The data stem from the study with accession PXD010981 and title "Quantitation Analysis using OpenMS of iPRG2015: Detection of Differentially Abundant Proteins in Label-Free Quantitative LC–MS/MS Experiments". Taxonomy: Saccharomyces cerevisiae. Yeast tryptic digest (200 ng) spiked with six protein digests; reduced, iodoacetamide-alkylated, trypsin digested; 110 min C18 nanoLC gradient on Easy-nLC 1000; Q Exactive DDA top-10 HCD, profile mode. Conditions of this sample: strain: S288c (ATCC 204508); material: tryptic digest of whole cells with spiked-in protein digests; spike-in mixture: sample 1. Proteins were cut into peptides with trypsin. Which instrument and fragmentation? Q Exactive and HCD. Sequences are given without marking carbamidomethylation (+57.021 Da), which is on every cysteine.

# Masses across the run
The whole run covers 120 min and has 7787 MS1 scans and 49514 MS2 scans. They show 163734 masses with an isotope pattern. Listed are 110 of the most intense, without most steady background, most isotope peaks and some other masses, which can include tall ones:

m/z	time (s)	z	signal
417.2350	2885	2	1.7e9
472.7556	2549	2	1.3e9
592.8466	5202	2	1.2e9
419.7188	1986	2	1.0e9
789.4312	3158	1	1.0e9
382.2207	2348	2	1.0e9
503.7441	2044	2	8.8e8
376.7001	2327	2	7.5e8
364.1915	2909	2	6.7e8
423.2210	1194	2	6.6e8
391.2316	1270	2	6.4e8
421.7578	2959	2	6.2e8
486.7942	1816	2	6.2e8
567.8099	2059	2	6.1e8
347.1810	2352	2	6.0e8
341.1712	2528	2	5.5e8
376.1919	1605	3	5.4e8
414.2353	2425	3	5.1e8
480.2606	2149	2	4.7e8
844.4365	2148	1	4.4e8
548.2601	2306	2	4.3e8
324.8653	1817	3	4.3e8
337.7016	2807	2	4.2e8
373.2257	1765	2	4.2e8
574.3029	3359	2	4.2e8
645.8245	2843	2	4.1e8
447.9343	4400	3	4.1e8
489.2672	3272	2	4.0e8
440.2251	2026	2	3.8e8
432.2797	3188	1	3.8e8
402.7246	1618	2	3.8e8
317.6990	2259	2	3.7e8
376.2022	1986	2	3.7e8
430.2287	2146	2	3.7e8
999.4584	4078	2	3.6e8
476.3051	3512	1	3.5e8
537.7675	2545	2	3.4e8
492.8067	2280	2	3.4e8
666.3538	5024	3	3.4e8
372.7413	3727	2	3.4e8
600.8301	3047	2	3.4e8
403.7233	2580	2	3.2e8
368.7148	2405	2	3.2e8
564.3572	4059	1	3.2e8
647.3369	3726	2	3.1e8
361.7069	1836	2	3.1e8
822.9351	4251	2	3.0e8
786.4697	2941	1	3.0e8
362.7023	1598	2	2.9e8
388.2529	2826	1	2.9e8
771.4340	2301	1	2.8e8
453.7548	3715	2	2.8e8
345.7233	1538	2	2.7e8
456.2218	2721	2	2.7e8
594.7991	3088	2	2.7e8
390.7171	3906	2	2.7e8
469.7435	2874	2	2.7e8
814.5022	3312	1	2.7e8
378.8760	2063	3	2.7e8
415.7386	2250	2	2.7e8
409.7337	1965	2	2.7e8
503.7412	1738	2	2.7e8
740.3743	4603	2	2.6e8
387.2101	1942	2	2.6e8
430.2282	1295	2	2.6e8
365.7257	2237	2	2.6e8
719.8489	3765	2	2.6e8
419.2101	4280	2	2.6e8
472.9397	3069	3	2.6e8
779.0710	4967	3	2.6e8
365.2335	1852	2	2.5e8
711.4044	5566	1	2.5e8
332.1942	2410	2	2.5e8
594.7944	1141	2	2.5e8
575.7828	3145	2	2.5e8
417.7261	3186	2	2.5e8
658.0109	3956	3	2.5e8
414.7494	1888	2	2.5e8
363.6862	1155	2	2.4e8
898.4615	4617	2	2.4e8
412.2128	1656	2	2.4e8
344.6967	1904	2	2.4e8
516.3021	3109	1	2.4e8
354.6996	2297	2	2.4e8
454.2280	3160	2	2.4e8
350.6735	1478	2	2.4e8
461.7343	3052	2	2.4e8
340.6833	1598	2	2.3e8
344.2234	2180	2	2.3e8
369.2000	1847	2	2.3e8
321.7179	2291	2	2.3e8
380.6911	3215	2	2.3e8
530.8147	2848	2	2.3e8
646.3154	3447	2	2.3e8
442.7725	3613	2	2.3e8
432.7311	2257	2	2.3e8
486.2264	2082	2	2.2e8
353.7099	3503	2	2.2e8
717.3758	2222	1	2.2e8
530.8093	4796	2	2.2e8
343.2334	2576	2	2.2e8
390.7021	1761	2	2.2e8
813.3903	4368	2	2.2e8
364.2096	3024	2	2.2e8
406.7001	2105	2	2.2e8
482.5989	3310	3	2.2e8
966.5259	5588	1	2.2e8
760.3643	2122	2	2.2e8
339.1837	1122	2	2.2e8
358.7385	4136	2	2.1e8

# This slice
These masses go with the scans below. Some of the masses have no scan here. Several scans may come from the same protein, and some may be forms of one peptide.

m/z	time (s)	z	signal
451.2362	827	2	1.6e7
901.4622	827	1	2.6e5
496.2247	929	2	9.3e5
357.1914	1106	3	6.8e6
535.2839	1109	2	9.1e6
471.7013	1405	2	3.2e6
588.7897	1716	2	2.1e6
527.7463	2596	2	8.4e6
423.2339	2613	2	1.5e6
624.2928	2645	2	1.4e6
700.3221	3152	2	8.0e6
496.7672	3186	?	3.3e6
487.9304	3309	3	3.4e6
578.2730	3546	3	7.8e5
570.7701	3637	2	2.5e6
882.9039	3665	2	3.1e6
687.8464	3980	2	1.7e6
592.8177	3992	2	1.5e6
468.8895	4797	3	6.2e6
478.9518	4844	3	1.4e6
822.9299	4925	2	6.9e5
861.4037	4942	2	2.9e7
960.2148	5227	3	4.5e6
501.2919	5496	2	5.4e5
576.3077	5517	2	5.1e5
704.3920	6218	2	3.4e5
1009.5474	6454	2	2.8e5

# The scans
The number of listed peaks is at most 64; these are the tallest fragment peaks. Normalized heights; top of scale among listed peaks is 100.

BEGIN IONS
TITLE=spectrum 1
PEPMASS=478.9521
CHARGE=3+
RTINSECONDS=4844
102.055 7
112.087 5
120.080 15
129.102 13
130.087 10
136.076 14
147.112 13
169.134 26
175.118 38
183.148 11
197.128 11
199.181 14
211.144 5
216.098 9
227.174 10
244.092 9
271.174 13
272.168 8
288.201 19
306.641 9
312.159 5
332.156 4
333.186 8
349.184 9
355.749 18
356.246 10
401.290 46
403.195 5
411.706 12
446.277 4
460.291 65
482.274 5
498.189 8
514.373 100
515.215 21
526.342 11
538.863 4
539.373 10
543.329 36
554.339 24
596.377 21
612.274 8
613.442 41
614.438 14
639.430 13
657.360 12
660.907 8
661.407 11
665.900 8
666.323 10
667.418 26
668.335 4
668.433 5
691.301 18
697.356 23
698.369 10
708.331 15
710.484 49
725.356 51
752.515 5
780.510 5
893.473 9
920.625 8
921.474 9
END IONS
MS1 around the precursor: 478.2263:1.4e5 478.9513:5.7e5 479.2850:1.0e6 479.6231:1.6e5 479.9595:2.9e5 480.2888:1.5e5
Labelled peaks:
175.118 → y1+
288.201 → y2+
401.290 → y3+
514.373 → y4+
613.442 → y5+
710.484 → y6+
355.749 → y6++
920.625 → y8+
538.863 → y9++
596.377 → y10++
660.907 → y11++
244.092 → b2+
515.215 → b4+
612.274 → b5+
306.641 → b5++
725.356 → b6+
411.706 → b7++
921.474 → b8+
271.174 → y2-NH3+
498.189 → b4-NH3+
708.331 → b6-NH3+
403.195 → b7-NH3++
216.098 → a2+
697.356 → a6+
169.134 → internal PV-CO
183.148 → internal PL-CO
197.128 → internal PV
199.181 → internal LL-CO
211.144 → internal PL
227.174 → internal LL
482.274 → internal DRPL
102.055 → imm(E)
112.087 → imm(R-NH3)
661.407 → y11++ isotope
Proposed sequence: NEDRPLPVLLLR (prob. 99%)
Protein: Probable 26S proteasome regulatory subunit p27 (NAS2, P40555)

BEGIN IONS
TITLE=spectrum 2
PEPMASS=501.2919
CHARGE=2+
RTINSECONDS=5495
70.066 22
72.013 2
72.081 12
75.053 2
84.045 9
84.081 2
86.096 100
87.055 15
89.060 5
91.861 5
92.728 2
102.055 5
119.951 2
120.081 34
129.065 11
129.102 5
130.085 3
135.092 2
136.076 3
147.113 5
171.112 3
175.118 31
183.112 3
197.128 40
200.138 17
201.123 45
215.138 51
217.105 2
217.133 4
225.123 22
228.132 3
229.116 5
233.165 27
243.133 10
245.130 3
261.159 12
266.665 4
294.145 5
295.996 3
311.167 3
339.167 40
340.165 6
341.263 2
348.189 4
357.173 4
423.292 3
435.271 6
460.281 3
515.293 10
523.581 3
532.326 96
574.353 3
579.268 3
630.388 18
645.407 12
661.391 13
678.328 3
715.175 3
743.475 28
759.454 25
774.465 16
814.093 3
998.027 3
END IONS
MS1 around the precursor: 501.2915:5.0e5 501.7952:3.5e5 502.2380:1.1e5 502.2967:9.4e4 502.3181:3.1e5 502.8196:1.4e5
Labelled peaks:
175.118 → y1+
435.271 → y3+
532.326 → y4+
266.665 → y4++
645.407 → y5+
759.454 → y6+
243.133 → b2+
357.173 → b3+
515.293 → y4-NH3+
225.123 → b2-H2O+
339.167 → b3-H2O+
102.055 → a1+
215.138 → a2+
200.138 → internal IN-CO
217.133 → internal PF-CO
228.132 → internal IN
233.165 → internal FL-CO
245.130 → internal PF
261.159 → internal FL
70.066 → imm(P)
84.045 → imm(E-H2O)
86.096 → imm(L/I)
87.055 → imm(N)
120.081 → imm(F)
Proposed sequence: EINLPFLR (prob. 98%)
Protein: Putative tyrosine-protein phosphatase OCA6 (OCA6, Q12454)

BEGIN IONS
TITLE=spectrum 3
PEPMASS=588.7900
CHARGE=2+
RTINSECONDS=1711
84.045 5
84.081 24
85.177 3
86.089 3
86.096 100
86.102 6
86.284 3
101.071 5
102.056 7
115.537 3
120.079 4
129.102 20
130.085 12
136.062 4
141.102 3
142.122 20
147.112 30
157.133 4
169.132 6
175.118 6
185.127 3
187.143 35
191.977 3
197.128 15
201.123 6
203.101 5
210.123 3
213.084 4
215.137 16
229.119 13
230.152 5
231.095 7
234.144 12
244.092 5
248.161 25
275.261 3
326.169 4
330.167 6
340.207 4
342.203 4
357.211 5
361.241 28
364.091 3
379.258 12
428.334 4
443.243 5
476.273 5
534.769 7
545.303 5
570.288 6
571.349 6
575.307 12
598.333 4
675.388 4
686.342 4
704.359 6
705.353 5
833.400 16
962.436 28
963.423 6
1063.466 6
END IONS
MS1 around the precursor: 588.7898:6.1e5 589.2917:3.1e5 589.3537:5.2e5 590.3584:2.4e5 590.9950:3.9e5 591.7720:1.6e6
Labelled peaks:
147.112 → y1+
234.144 → y2+
575.307 → y5+
704.359 → y6+
833.400 → y7+
962.436 → y8+
215.137 → b2+
129.102 → y1-H2O+
130.085 → y1-NH3+
686.342 → y6-H2O+
197.128 → b2-H2O+
326.169 → b3-H2O+
187.143 → a2+
201.123 → internal LS
203.101 → internal TE-CO
213.084 → internal TE-H2O
231.095 → internal TE
244.092 → internal EN
84.045 → imm(E-H2O)
84.081 → imm(K-NH3)
86.096 → imm(L/I)
102.056 → imm(E)
Proposed sequence: LTEEENNLSK (prob. 99%)
Protein: Probable tubulin--tyrosine ligase PBY1 (PBY1, P38254)

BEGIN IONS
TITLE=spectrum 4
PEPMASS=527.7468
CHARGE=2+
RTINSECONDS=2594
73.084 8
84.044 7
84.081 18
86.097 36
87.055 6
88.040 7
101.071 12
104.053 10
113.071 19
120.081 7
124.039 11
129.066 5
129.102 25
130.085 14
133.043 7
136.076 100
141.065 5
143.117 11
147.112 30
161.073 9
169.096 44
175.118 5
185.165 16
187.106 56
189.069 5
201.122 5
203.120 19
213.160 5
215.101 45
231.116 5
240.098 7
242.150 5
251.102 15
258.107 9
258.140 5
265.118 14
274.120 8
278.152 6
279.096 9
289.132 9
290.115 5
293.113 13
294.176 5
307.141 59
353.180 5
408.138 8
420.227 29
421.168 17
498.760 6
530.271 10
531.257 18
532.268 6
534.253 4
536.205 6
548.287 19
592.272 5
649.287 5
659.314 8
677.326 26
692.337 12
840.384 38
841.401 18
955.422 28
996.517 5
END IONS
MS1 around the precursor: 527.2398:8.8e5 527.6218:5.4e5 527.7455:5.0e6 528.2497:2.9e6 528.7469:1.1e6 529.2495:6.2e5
Labelled peaks:
147.112 → y1+
307.141 → y2+
420.227 → y3+
548.287 → y4+
677.326 → y5+
840.384 → y6+
955.422 → y7+
215.101 → b2+
129.102 → y1-H2O+
130.085 → y1-NH3+
289.132 → y2-H2O+
290.115 → y2-NH3+
530.271 → y4-H2O+
531.257 → y4-NH3+
659.314 → y5-H2O+
187.106 → a2+
240.098 → internal EQ-H2O
242.150 → internal QL
251.102 → internal DY-CO
258.107 → internal EQ
265.118 → internal YE-CO
274.120 → internal LC
279.096 → internal DY
293.113 → internal YE
408.138 → internal DYE
421.168 → internal YEQ
534.253 → internal YEQL
84.044 → imm(E-H2O)
84.081 → imm(K-NH3)
86.097 → imm(L/I)
88.040 → imm(D)
101.071 → imm(Q)
133.043 → imm(C(cam))
136.076 → imm(Y)
Proposed sequence: VDYEQLCK (prob. 99%)
Protein: Phosphoacetylglucosamine mutase (PCM1, P38628)

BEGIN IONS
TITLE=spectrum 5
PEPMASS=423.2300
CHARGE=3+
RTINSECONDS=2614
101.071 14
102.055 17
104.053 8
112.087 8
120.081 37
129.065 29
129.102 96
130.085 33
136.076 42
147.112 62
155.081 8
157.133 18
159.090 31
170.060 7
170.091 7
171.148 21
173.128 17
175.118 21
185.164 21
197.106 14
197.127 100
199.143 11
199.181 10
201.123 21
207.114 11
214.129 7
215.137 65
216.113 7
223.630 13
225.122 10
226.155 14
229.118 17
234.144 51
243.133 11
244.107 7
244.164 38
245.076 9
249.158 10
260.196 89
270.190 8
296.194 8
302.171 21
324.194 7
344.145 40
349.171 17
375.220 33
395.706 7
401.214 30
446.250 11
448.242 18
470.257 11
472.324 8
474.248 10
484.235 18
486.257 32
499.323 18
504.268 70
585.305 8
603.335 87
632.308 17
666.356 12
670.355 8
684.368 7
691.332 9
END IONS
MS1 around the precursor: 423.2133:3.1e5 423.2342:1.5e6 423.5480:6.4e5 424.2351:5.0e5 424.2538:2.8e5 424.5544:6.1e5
Labelled peaks: no ion series assigned
Proposed sequence: not identified

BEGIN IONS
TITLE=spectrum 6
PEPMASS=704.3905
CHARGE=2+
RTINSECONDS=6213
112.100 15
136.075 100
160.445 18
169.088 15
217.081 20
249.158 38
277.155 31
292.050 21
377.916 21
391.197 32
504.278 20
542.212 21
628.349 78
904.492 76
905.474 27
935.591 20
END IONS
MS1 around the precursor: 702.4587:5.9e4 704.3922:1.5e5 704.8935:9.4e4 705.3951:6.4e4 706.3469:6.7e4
Labelled peaks:
628.349 → y5+
904.492 → y7+
277.155 → b2+
391.197 → b3+
504.278 → b4+
249.158 → a2+
136.075 → imm(Y)
Proposed sequence: LYNIYLPWAVR (prob. 90%)
Protein: Ubiquinone biosynthesis protein COQ4, mitochondrial (COQ4, O13525)

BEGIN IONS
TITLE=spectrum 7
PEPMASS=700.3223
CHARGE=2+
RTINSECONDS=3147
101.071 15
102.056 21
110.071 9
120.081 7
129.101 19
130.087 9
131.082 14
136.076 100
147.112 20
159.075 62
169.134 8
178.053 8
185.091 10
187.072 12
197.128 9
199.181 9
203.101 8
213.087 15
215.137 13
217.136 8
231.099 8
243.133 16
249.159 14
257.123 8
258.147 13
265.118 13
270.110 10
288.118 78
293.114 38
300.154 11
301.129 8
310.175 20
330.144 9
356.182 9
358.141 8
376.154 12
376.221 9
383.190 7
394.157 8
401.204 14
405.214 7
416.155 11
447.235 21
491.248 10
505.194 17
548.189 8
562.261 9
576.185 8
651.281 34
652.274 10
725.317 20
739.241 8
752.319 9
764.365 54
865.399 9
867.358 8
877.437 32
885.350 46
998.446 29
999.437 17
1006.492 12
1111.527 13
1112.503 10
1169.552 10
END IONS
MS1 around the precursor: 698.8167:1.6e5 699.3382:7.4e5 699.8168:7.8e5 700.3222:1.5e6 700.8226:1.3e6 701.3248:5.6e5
Labelled peaks:
147.112 → y1+
376.221 → y3+
491.248 → y4+
651.281 → y5+
764.365 → y6+
1006.492 → y8+
1169.552 → y9+
231.099 → b2+
129.101 → y1-H2O+
130.087 → y1-NH3+
213.087 → b2-H2O+
376.154 → b3-H2O+
505.194 → b4-H2O+
102.056 → a1+
203.101 → a2+
101.071 → imm(Q)
136.076 → imm(Y)
Proposed sequence: ETYEIICDQTK (prob. 85%); else none of these (prob. 15%)
Protein: Exosome complex component RRP43 (RRP43, P25359)

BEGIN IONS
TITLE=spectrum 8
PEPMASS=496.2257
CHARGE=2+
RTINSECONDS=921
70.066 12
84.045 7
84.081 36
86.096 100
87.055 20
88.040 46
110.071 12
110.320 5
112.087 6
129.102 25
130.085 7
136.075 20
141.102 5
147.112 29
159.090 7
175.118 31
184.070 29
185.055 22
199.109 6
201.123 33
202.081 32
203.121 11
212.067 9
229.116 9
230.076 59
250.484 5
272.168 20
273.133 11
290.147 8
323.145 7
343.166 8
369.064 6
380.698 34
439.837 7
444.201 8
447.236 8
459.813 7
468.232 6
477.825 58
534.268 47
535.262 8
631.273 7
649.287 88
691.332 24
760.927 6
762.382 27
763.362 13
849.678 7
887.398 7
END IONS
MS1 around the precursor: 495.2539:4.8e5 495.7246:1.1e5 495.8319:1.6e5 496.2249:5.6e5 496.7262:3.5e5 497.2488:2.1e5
Labelled peaks:
175.118 → y1+
447.236 → y4+
534.268 → y5+
649.287 → y6+
762.382 → y7+
230.076 → b2+
343.166 → b3+
631.273 → y6-H2O+
212.067 → b2-H2O+
87.055 → a1+
202.081 → a2+
86.096 → imm(L/I)
88.040 → imm(D)
112.087 → imm(R-NH3)
Proposed sequence: NDLDSSNAR (prob. 99%)
Protein: Regulator of ribosome biosynthesis (RRS1, Q08746)

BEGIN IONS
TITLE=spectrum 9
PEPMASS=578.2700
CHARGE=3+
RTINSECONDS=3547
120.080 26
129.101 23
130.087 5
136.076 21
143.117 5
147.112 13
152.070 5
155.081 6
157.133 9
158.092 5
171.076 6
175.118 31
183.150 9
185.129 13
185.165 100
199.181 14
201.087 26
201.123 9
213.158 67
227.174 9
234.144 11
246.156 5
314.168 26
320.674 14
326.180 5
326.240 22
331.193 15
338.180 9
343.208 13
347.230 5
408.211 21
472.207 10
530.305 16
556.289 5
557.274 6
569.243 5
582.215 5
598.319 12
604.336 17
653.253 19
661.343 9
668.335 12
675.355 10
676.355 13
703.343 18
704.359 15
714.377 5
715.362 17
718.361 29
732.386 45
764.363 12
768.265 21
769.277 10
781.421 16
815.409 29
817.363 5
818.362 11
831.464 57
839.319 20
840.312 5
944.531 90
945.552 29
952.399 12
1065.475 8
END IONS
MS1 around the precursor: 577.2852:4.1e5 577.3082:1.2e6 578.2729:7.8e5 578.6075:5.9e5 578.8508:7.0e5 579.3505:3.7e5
Labelled peaks: no ion series assigned
Proposed sequence: not identified

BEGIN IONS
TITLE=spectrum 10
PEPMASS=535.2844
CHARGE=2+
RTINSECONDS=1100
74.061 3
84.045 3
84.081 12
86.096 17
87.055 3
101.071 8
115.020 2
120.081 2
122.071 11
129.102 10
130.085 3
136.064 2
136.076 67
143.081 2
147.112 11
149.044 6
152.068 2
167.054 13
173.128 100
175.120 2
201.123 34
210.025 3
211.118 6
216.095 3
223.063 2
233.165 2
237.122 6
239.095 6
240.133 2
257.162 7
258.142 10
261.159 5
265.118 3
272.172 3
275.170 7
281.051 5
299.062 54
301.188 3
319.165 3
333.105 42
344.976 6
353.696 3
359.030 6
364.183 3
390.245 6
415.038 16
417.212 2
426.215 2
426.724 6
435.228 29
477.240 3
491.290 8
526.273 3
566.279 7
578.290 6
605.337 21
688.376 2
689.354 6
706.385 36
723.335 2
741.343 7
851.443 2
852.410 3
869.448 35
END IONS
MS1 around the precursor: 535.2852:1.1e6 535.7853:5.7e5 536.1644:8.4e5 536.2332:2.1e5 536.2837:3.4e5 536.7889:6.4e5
Labelled peaks:
147.112 → y1+
390.245 → y3+
491.290 → y4+
605.337 → y5+
706.385 → y6+
353.696 → y6++
869.448 → y7+
435.228 → y7++
201.123 → b2+
364.183 → b3+
129.102 → y1-H2O+
130.085 → y1-NH3+
688.376 → y6-H2O+
689.354 → y6-NH3+
851.443 → y7-H2O+
852.410 → y7-NH3+
426.215 → y7-H2O++
173.128 → a2+
526.273 → parent-H2O++
216.095 → internal TN
237.122 → internal YT-CO
265.118 → internal YT
74.061 → imm(T)
84.081 → imm(K-NH3)
86.096 → imm(L/I)
87.055 → imm(N)
136.076 → imm(Y)
Proposed sequence: SLYTNTSRK (prob. 99%)
Protein: Large ribosomal subunit protein uL3 (RPL3, P14126)

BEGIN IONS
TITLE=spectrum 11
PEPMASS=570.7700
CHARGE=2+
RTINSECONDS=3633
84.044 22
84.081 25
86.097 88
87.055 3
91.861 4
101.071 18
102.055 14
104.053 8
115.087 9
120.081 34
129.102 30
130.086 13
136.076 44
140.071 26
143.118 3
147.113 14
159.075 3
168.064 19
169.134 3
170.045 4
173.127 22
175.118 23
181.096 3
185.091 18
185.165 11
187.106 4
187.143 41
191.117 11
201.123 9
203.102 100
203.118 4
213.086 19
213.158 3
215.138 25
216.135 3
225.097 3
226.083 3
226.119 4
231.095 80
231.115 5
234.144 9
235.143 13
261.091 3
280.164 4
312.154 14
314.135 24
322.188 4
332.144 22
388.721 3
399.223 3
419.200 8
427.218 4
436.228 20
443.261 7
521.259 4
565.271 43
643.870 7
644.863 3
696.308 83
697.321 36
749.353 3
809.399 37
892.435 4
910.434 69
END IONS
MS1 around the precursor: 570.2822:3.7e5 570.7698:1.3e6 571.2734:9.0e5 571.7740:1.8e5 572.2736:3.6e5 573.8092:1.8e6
Labelled peaks:
175.118 → y1+
322.188 → y2+
436.228 → y3+
565.271 → y4+
696.308 → y5+
809.399 → y6+
910.434 → y7+
231.095 → b2+
332.144 → b3+
419.200 → y3-NH3+
892.435 → y7-H2O+
213.086 → b2-H2O+
314.135 → b3-H2O+
427.218 → b4-H2O+
203.102 → a2+
187.143 → internal TL-CO
215.138 → internal TL
261.091 → internal ME
84.044 → imm(E-H2O)
86.097 → imm(L/I)
87.055 → imm(N)
102.055 → imm(E)
104.053 → imm(M)
120.081 → imm(F)
Proposed sequence: TETLMENFR (prob. 99%)
Protein: RuvB-like protein 1 (RVB1, Q03940)

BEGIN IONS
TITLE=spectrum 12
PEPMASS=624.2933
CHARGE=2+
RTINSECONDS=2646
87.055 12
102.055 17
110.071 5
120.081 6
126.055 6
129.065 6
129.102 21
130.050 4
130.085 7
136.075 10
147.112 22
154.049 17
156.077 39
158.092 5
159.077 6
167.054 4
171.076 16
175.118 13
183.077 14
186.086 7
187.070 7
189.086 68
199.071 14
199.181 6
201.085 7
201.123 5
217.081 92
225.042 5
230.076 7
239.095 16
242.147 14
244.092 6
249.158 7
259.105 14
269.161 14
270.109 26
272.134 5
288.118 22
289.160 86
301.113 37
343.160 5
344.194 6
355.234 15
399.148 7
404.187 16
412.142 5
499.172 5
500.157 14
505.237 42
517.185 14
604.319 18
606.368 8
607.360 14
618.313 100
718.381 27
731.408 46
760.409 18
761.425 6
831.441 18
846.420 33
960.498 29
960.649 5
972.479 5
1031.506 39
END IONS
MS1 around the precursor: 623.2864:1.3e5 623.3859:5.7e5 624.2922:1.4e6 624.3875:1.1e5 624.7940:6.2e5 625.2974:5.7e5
Labelled peaks:
175.118 → y1+
289.160 → y2+
404.187 → y3+
505.237 → y4+
618.313 → y5+
731.408 → y6+
846.420 → y7+
1031.506 → y9+
217.081 → b2+
288.118 → b3+
517.185 → b5+
158.092 → y1-NH3+
272.134 → y2-NH3+
199.071 → b2-H2O+
270.109 → b3-H2O+
499.172 → b5-H2O+
500.157 → b5-NH3+
189.086 → a2+
183.077 → internal EA-H2O
186.086 → internal AN
201.085 → internal EA
230.076 → internal ND
301.113 → internal AND
343.160 → internal NDI
87.055 → imm(N)
102.055 → imm(E)
Proposed sequence: SEANDILTDNR (prob. 99%)
Protein: Ribosomal RNA-processing protein 9 (RRP9, Q06506)

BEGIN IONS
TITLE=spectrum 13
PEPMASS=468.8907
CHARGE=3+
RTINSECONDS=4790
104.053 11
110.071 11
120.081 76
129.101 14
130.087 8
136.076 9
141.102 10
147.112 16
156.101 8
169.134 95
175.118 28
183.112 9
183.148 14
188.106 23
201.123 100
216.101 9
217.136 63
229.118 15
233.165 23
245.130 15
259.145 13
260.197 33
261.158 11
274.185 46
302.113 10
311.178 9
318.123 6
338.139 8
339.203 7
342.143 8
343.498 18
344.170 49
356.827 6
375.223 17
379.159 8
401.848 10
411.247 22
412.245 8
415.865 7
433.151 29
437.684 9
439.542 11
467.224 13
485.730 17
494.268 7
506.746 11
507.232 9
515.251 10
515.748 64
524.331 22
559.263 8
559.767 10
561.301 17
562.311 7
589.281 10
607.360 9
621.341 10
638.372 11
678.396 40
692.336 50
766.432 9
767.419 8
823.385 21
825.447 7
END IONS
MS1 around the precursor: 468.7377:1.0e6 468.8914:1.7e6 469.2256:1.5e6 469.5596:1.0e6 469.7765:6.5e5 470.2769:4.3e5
Labelled peaks: no ion series assigned
Proposed sequence: not identified

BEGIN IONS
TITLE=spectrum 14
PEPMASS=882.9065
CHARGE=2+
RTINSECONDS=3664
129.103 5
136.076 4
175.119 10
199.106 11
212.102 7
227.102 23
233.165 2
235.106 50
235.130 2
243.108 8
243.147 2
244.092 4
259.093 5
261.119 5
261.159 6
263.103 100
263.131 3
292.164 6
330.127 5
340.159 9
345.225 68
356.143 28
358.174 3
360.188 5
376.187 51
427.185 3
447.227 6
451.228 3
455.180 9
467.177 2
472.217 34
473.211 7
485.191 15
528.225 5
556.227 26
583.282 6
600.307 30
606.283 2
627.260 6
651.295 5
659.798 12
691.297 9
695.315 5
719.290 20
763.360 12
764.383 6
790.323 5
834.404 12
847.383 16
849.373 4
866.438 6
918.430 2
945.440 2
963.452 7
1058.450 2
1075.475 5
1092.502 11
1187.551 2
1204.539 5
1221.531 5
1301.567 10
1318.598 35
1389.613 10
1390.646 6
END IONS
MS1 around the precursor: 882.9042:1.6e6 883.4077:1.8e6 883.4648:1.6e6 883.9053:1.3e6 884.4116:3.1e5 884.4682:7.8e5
Labelled peaks:
261.119 → y2+
472.217 → y4+
600.307 → y5+
763.360 → y6+
834.404 → y7+
963.452 → y8+
1092.502 → y9+
1221.531 → y10+
1318.598 → y11+
659.798 → y11++
1389.613 → y12+
695.315 → y12++
263.103 → b2+
376.187 → b3+
447.227 → b4+
1390.646 → b12+
243.108 → y2-H2O+
244.092 → y2-NH3+
455.180 → y4-NH3+
583.282 → y5-NH3+
945.440 → y8-H2O+
1075.475 → y9-NH3+
1301.567 → y11-NH3+
651.295 → y11-NH3++
358.174 → b3-H2O+
235.106 → a2+
199.106 → internal PE-CO
212.102 → internal PN
227.102 → internal PE
233.165 → internal FI-CO
259.093 → internal EE
261.159 → internal FI
292.164 → internal YK
330.127 → internal EEA
340.159 → internal PNQ
356.143 → internal PEE
427.185 → internal APEE
485.191 → internal PEEE
556.227 → internal PEEEA
719.290 → internal PEEEAY
136.076 → imm(Y)
Proposed sequence: DFIAPEEEAYKPNQN (prob. 99%)
Protein: KRR1 small subunit processome component (KRR1, P25586)

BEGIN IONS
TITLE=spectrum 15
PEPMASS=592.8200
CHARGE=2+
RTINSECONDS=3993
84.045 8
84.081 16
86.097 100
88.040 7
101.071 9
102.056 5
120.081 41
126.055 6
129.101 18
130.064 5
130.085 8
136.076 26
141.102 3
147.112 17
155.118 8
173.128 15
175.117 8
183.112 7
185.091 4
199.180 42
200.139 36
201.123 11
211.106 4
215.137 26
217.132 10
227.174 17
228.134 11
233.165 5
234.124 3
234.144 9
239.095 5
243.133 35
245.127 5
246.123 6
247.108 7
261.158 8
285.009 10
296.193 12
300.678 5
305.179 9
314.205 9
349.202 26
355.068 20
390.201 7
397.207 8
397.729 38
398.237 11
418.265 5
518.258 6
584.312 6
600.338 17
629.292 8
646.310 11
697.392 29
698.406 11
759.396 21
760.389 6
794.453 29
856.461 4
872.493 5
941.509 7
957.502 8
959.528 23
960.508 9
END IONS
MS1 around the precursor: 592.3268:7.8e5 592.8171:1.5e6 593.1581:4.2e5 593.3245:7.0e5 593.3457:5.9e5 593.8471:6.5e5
Labelled peaks:
147.112 → y1+
234.144 → y2+
397.207 → y3+
856.461 → y7+
957.502 → y8+
228.134 → b2+
129.101 → y1-H2O+
130.085 → y1-NH3+
211.106 → b2-NH3+
200.139 → a2+
84.045 → imm(Q-NH3)
84.081 → imm(K-NH3)
86.097 → imm(L/I)
101.071 → imm(Q)
120.081 → imm(F)
136.076 → imm(Y)
Proposed sequence: NLTAQFIYSK (prob. 95%)
Protein: Probable tubulin--tyrosine ligase PBY1 (PBY1, P38254)

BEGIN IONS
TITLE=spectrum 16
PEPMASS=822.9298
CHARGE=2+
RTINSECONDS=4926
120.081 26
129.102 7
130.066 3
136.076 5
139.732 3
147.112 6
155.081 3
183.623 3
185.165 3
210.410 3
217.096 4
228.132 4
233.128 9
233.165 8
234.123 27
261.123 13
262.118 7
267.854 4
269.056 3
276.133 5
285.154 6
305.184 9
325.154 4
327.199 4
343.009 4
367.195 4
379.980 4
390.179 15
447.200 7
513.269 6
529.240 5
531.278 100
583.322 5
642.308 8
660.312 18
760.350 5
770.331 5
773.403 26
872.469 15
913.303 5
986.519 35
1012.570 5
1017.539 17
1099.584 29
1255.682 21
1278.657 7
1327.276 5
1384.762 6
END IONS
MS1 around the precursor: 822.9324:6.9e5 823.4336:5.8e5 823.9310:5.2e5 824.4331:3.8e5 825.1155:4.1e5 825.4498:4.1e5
Labelled peaks:
147.112 → y1+
305.184 → y3+
531.278 → y5+
660.312 → y6+
986.519 → y9+
1099.584 → y10+
1255.682 → y12+
262.118 → b2+
390.179 → b3+
447.200 → b4+
773.403 → b7+
872.469 → b8+
129.102 → y1-H2O+
513.269 → y5-H2O+
642.308 → y6-H2O+
529.240 → b5-NH3+
234.123 → a2+
276.133 → internal FQ
285.154 → internal QGV
120.081 → imm(F)
Proposed sequence: NFQGVINVIEPETGK (prob. 99%)
Protein: Uncharacterized protein YGL159W (YGL159W, P53110)

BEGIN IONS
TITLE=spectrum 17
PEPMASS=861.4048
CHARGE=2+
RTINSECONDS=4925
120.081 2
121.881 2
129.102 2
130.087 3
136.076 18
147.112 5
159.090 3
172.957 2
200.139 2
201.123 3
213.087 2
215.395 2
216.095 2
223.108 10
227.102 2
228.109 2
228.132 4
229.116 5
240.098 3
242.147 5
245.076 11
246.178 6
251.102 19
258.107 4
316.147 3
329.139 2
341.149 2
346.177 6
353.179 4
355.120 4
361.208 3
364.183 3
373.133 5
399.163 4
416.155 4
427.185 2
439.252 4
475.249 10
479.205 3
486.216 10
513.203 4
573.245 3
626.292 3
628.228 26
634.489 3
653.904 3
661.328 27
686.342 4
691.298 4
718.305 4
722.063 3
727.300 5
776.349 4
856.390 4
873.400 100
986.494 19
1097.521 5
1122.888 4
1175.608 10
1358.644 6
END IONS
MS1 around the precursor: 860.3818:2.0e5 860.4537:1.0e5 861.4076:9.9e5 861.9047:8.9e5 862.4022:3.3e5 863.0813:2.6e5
Labelled peaks:
147.112 → y1+
246.178 → y2+
361.208 → y3+
475.249 → y4+
661.328 → y5+
776.349 → y6+
873.400 → y7+
986.494 → y8+
1358.644 → y11+
251.102 → b2+
364.183 → b3+
479.205 → b4+
129.102 → y1-H2O+
130.087 → y1-NH3+
856.390 → y7-NH3+
1097.521 → y9-NH3+
346.177 → b3-H2O+
718.305 → b6-H2O+
223.108 → a2+
201.123 → internal SL
213.087 → internal PD
229.116 → internal LD
240.098 → internal EQ-H2O
242.147 → internal QL
245.076 → internal DE
258.107 → internal EQ
316.147 → internal SLD
373.133 → internal DEQ
399.163 → internal PDW
416.155 → internal DWN
486.216 → internal LDEQ
727.300 → internal PDWNDV
136.076 → imm(Y)
159.090 → imm(W)
Proposed sequence: YSLDEQLPDWNDVK (prob. 99%)
Protein: Protein arginine N-methyltransferase 2 (RMT2, Q03305)

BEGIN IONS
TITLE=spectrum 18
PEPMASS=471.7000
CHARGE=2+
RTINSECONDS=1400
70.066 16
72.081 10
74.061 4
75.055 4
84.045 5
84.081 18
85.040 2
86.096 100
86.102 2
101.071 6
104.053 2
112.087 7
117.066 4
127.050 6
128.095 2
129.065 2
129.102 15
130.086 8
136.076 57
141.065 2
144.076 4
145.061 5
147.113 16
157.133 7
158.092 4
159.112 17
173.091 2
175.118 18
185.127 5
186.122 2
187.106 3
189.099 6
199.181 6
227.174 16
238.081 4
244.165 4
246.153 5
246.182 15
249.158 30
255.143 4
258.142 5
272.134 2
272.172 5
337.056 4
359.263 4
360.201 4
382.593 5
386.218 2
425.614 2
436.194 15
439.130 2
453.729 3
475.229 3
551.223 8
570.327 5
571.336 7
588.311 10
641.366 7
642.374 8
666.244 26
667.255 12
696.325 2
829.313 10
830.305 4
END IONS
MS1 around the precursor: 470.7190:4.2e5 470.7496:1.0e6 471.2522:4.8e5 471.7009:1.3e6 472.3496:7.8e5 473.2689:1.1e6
Labelled peaks:
175.118 → y1+
436.194 → y3+
551.223 → y4+
666.244 → y5+
829.313 → y6+
158.092 → y1-NH3+
249.158 → a2+
74.061 → imm(T)
86.096 → imm(L/I)
112.087 → imm(R-NH3)
136.076 → imm(Y)
Proposed sequence: LYDDTCR (prob. 98%)
Protein: Phosphoacetylglucosamine mutase (PCM1, P38628)

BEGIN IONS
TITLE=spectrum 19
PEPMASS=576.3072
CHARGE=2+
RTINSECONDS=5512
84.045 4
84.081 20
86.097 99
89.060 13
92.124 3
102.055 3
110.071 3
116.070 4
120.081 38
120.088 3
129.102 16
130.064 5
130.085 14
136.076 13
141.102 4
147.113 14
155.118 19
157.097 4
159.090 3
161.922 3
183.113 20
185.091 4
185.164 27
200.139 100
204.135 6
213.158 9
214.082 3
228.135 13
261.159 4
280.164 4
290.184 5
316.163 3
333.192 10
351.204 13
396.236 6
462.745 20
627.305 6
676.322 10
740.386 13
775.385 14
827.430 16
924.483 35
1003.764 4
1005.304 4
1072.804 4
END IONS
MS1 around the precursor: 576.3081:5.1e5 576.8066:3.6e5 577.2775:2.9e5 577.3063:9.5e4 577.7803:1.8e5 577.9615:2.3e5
Labelled peaks:
147.113 → y1+
351.204 → y3+
627.305 → y5+
740.386 → y6+
827.430 → y7+
924.483 → y8+
462.745 → y8++
228.135 → b2+
129.102 → y1-H2O+
130.085 → y1-NH3+
333.192 → y3-H2O+
200.139 → a2+
157.097 → internal PS-CO
185.091 → internal PS
261.159 → internal LF
84.045 → imm(E-H2O)
84.081 → imm(K-NH3)
86.097 → imm(L/I)
102.055 → imm(E)
120.081 → imm(F)
Proposed sequence: NLPSLFEGFK (prob. 99%)
Protein: CCR4-associated factor 4 (CAF4, P36130)

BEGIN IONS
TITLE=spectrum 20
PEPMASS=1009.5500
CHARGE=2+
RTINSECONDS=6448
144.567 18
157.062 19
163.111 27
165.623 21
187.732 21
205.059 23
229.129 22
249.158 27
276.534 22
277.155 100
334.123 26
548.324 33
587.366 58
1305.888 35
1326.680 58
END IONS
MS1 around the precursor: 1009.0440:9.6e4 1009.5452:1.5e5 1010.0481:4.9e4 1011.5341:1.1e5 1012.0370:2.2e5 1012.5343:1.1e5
Labelled peaks:
587.366 → y5+
1326.680 → y12+
277.155 → b2+
249.158 → a2+
Proposed sequence: YILSLTPEPLSTDPLMVK picked at isotope +1 (prob. 60%); else none of these (prob. 40%)
Protein: Putative tyrosine-protein phosphatase OCA6 (OCA6, Q12454), if the peptide is right

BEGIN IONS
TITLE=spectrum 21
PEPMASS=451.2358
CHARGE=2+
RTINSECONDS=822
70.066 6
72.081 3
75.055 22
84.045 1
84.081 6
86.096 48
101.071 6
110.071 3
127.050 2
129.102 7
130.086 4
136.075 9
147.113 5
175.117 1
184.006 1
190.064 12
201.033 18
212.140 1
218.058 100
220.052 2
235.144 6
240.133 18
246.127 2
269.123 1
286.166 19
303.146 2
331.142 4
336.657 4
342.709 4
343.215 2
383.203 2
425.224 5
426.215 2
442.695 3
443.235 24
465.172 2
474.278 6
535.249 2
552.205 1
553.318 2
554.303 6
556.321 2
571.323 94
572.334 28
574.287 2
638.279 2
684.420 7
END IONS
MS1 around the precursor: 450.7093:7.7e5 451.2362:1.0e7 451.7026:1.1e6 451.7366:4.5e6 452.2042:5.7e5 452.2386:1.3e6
Labelled peaks:
147.113 → y1+
474.278 → y4+
571.323 → y5+
286.166 → y5++
684.420 → y6+
342.709 → y6++
218.058 → b2+
331.142 → b3+
129.102 → y1-H2O+
130.086 → y1-NH3+
554.303 → y5-NH3+
190.064 → a2+
303.146 → a3+
269.123 → internal PGN
425.224 → internal PGNR
70.066 → imm(P)
84.081 → imm(K-NH3)
86.096 → imm(L/I)
Proposed sequence: GCIPGNRK (prob. 99%)
Protein: Large ribosomal subunit protein uL3 (RPL3, P14126)

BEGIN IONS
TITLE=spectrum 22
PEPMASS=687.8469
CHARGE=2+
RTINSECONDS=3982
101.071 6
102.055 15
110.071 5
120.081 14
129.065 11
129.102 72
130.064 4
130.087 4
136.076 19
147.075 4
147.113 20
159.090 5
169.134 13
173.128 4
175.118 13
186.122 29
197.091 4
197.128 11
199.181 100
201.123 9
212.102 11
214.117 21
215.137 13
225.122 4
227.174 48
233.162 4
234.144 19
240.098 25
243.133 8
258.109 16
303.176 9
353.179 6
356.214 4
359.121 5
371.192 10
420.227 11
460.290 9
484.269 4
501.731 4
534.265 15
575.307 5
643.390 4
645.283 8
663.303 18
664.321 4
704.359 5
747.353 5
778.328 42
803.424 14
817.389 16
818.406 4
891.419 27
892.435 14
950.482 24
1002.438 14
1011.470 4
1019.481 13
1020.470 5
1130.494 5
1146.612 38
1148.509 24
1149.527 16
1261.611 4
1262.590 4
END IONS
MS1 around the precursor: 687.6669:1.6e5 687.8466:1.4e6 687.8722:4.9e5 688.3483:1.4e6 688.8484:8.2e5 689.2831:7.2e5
Labelled peaks:
147.113 → y1+
234.144 → y2+
420.227 → y3+
534.265 → y4+
663.303 → y5+
778.328 → y6+
891.419 → y7+
1019.481 → y8+
1148.509 → y9+
1261.611 → y10+
227.174 → b2+
356.214 → b3+
484.269 → b4+
129.102 → y1-H2O+
130.087 → y1-NH3+
1002.438 → y8-NH3+
501.731 → y8-NH3++
1130.494 → y9-H2O+
199.181 → a2+
215.137 → internal LE-CO
225.122 → internal LE-H2O
240.098 → internal EQ-H2O
243.133 → internal LE
258.109 → internal EQ
353.179 → internal LEQ-H2O
359.121 → internal DEN
371.192 → internal LEQ
101.071 → imm(Q)
102.055 → imm(E)
159.090 → imm(W)
Proposed sequence: ILEQIDENWSK (prob. 99%)
Protein: SWI/SNF complex subunit SWI3 (SWI3, P32591)

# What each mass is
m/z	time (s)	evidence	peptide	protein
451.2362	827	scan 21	GCIPGNRK	RPL3
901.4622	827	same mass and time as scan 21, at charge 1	GCIPGNRK	RPL3
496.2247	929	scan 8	NDLDSSNAR	RRS1
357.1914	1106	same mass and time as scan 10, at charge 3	SLYTNTSRK	RPL3
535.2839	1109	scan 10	SLYTNTSRK	RPL3
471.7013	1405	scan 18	LYDDTCR	PCM1
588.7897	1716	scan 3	LTEEENNLSK	PBY1
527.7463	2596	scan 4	VDYEQLCK	PCM1
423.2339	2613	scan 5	unknown	-
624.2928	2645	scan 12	SEANDILTDNR	RRP9
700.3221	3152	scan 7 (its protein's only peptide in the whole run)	ETYEIICDQTK	RRP43 (rests on one peptide)
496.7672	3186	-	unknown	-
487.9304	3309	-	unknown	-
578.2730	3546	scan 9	unknown	-
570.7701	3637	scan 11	TETLMENFR	RVB1
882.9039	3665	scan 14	DFIAPEEEAYKPNQN	KRR1
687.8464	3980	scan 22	ILEQIDENWSK	SWI3
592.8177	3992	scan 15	NLTAQFIYSK	PBY1
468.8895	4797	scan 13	unknown	-
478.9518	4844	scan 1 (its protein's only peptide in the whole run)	NEDRPLPVLLLR	NAS2 (rests on one peptide)
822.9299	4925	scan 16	NFQGVINVIEPETGK	YGL159W
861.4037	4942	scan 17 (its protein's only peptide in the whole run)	YSLDEQLPDWNDVK	RMT2 (rests on one peptide)
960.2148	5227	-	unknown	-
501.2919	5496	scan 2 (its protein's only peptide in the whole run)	EINLPFLR	OCA6 (rests on one peptide)
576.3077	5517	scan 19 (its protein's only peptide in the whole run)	NLPSLFEGFK	CAF4 (rests on one peptide)
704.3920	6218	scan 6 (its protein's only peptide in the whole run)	LYNIYLPWAVR	COQ4 (rests on one peptide)
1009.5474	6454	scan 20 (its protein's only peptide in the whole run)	YILSLTPEPLSTDPLMVK picked at isotope +1 (uncertain)	OCA6, if the peptide is right (rests on one peptide)

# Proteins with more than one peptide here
- Scans 3 and 15: 2 peptides of Probable tubulin--tyrosine ligase PBY1 (PBY1, P38254). These scans cover residues 57-66 and 322-331 of its 753 residues.
- Scans 4 and 18: 2 peptides of Phosphoacetylglucosamine mutase (PCM1, P38628). These scans cover residues 3-17 of its 557 residues.
- Scans 10 and 21: 2 peptides of Large ribosomal subunit protein uL3 (RPL3, P14126). These scans cover residues 326-333 and 341-349 of its 387 residues.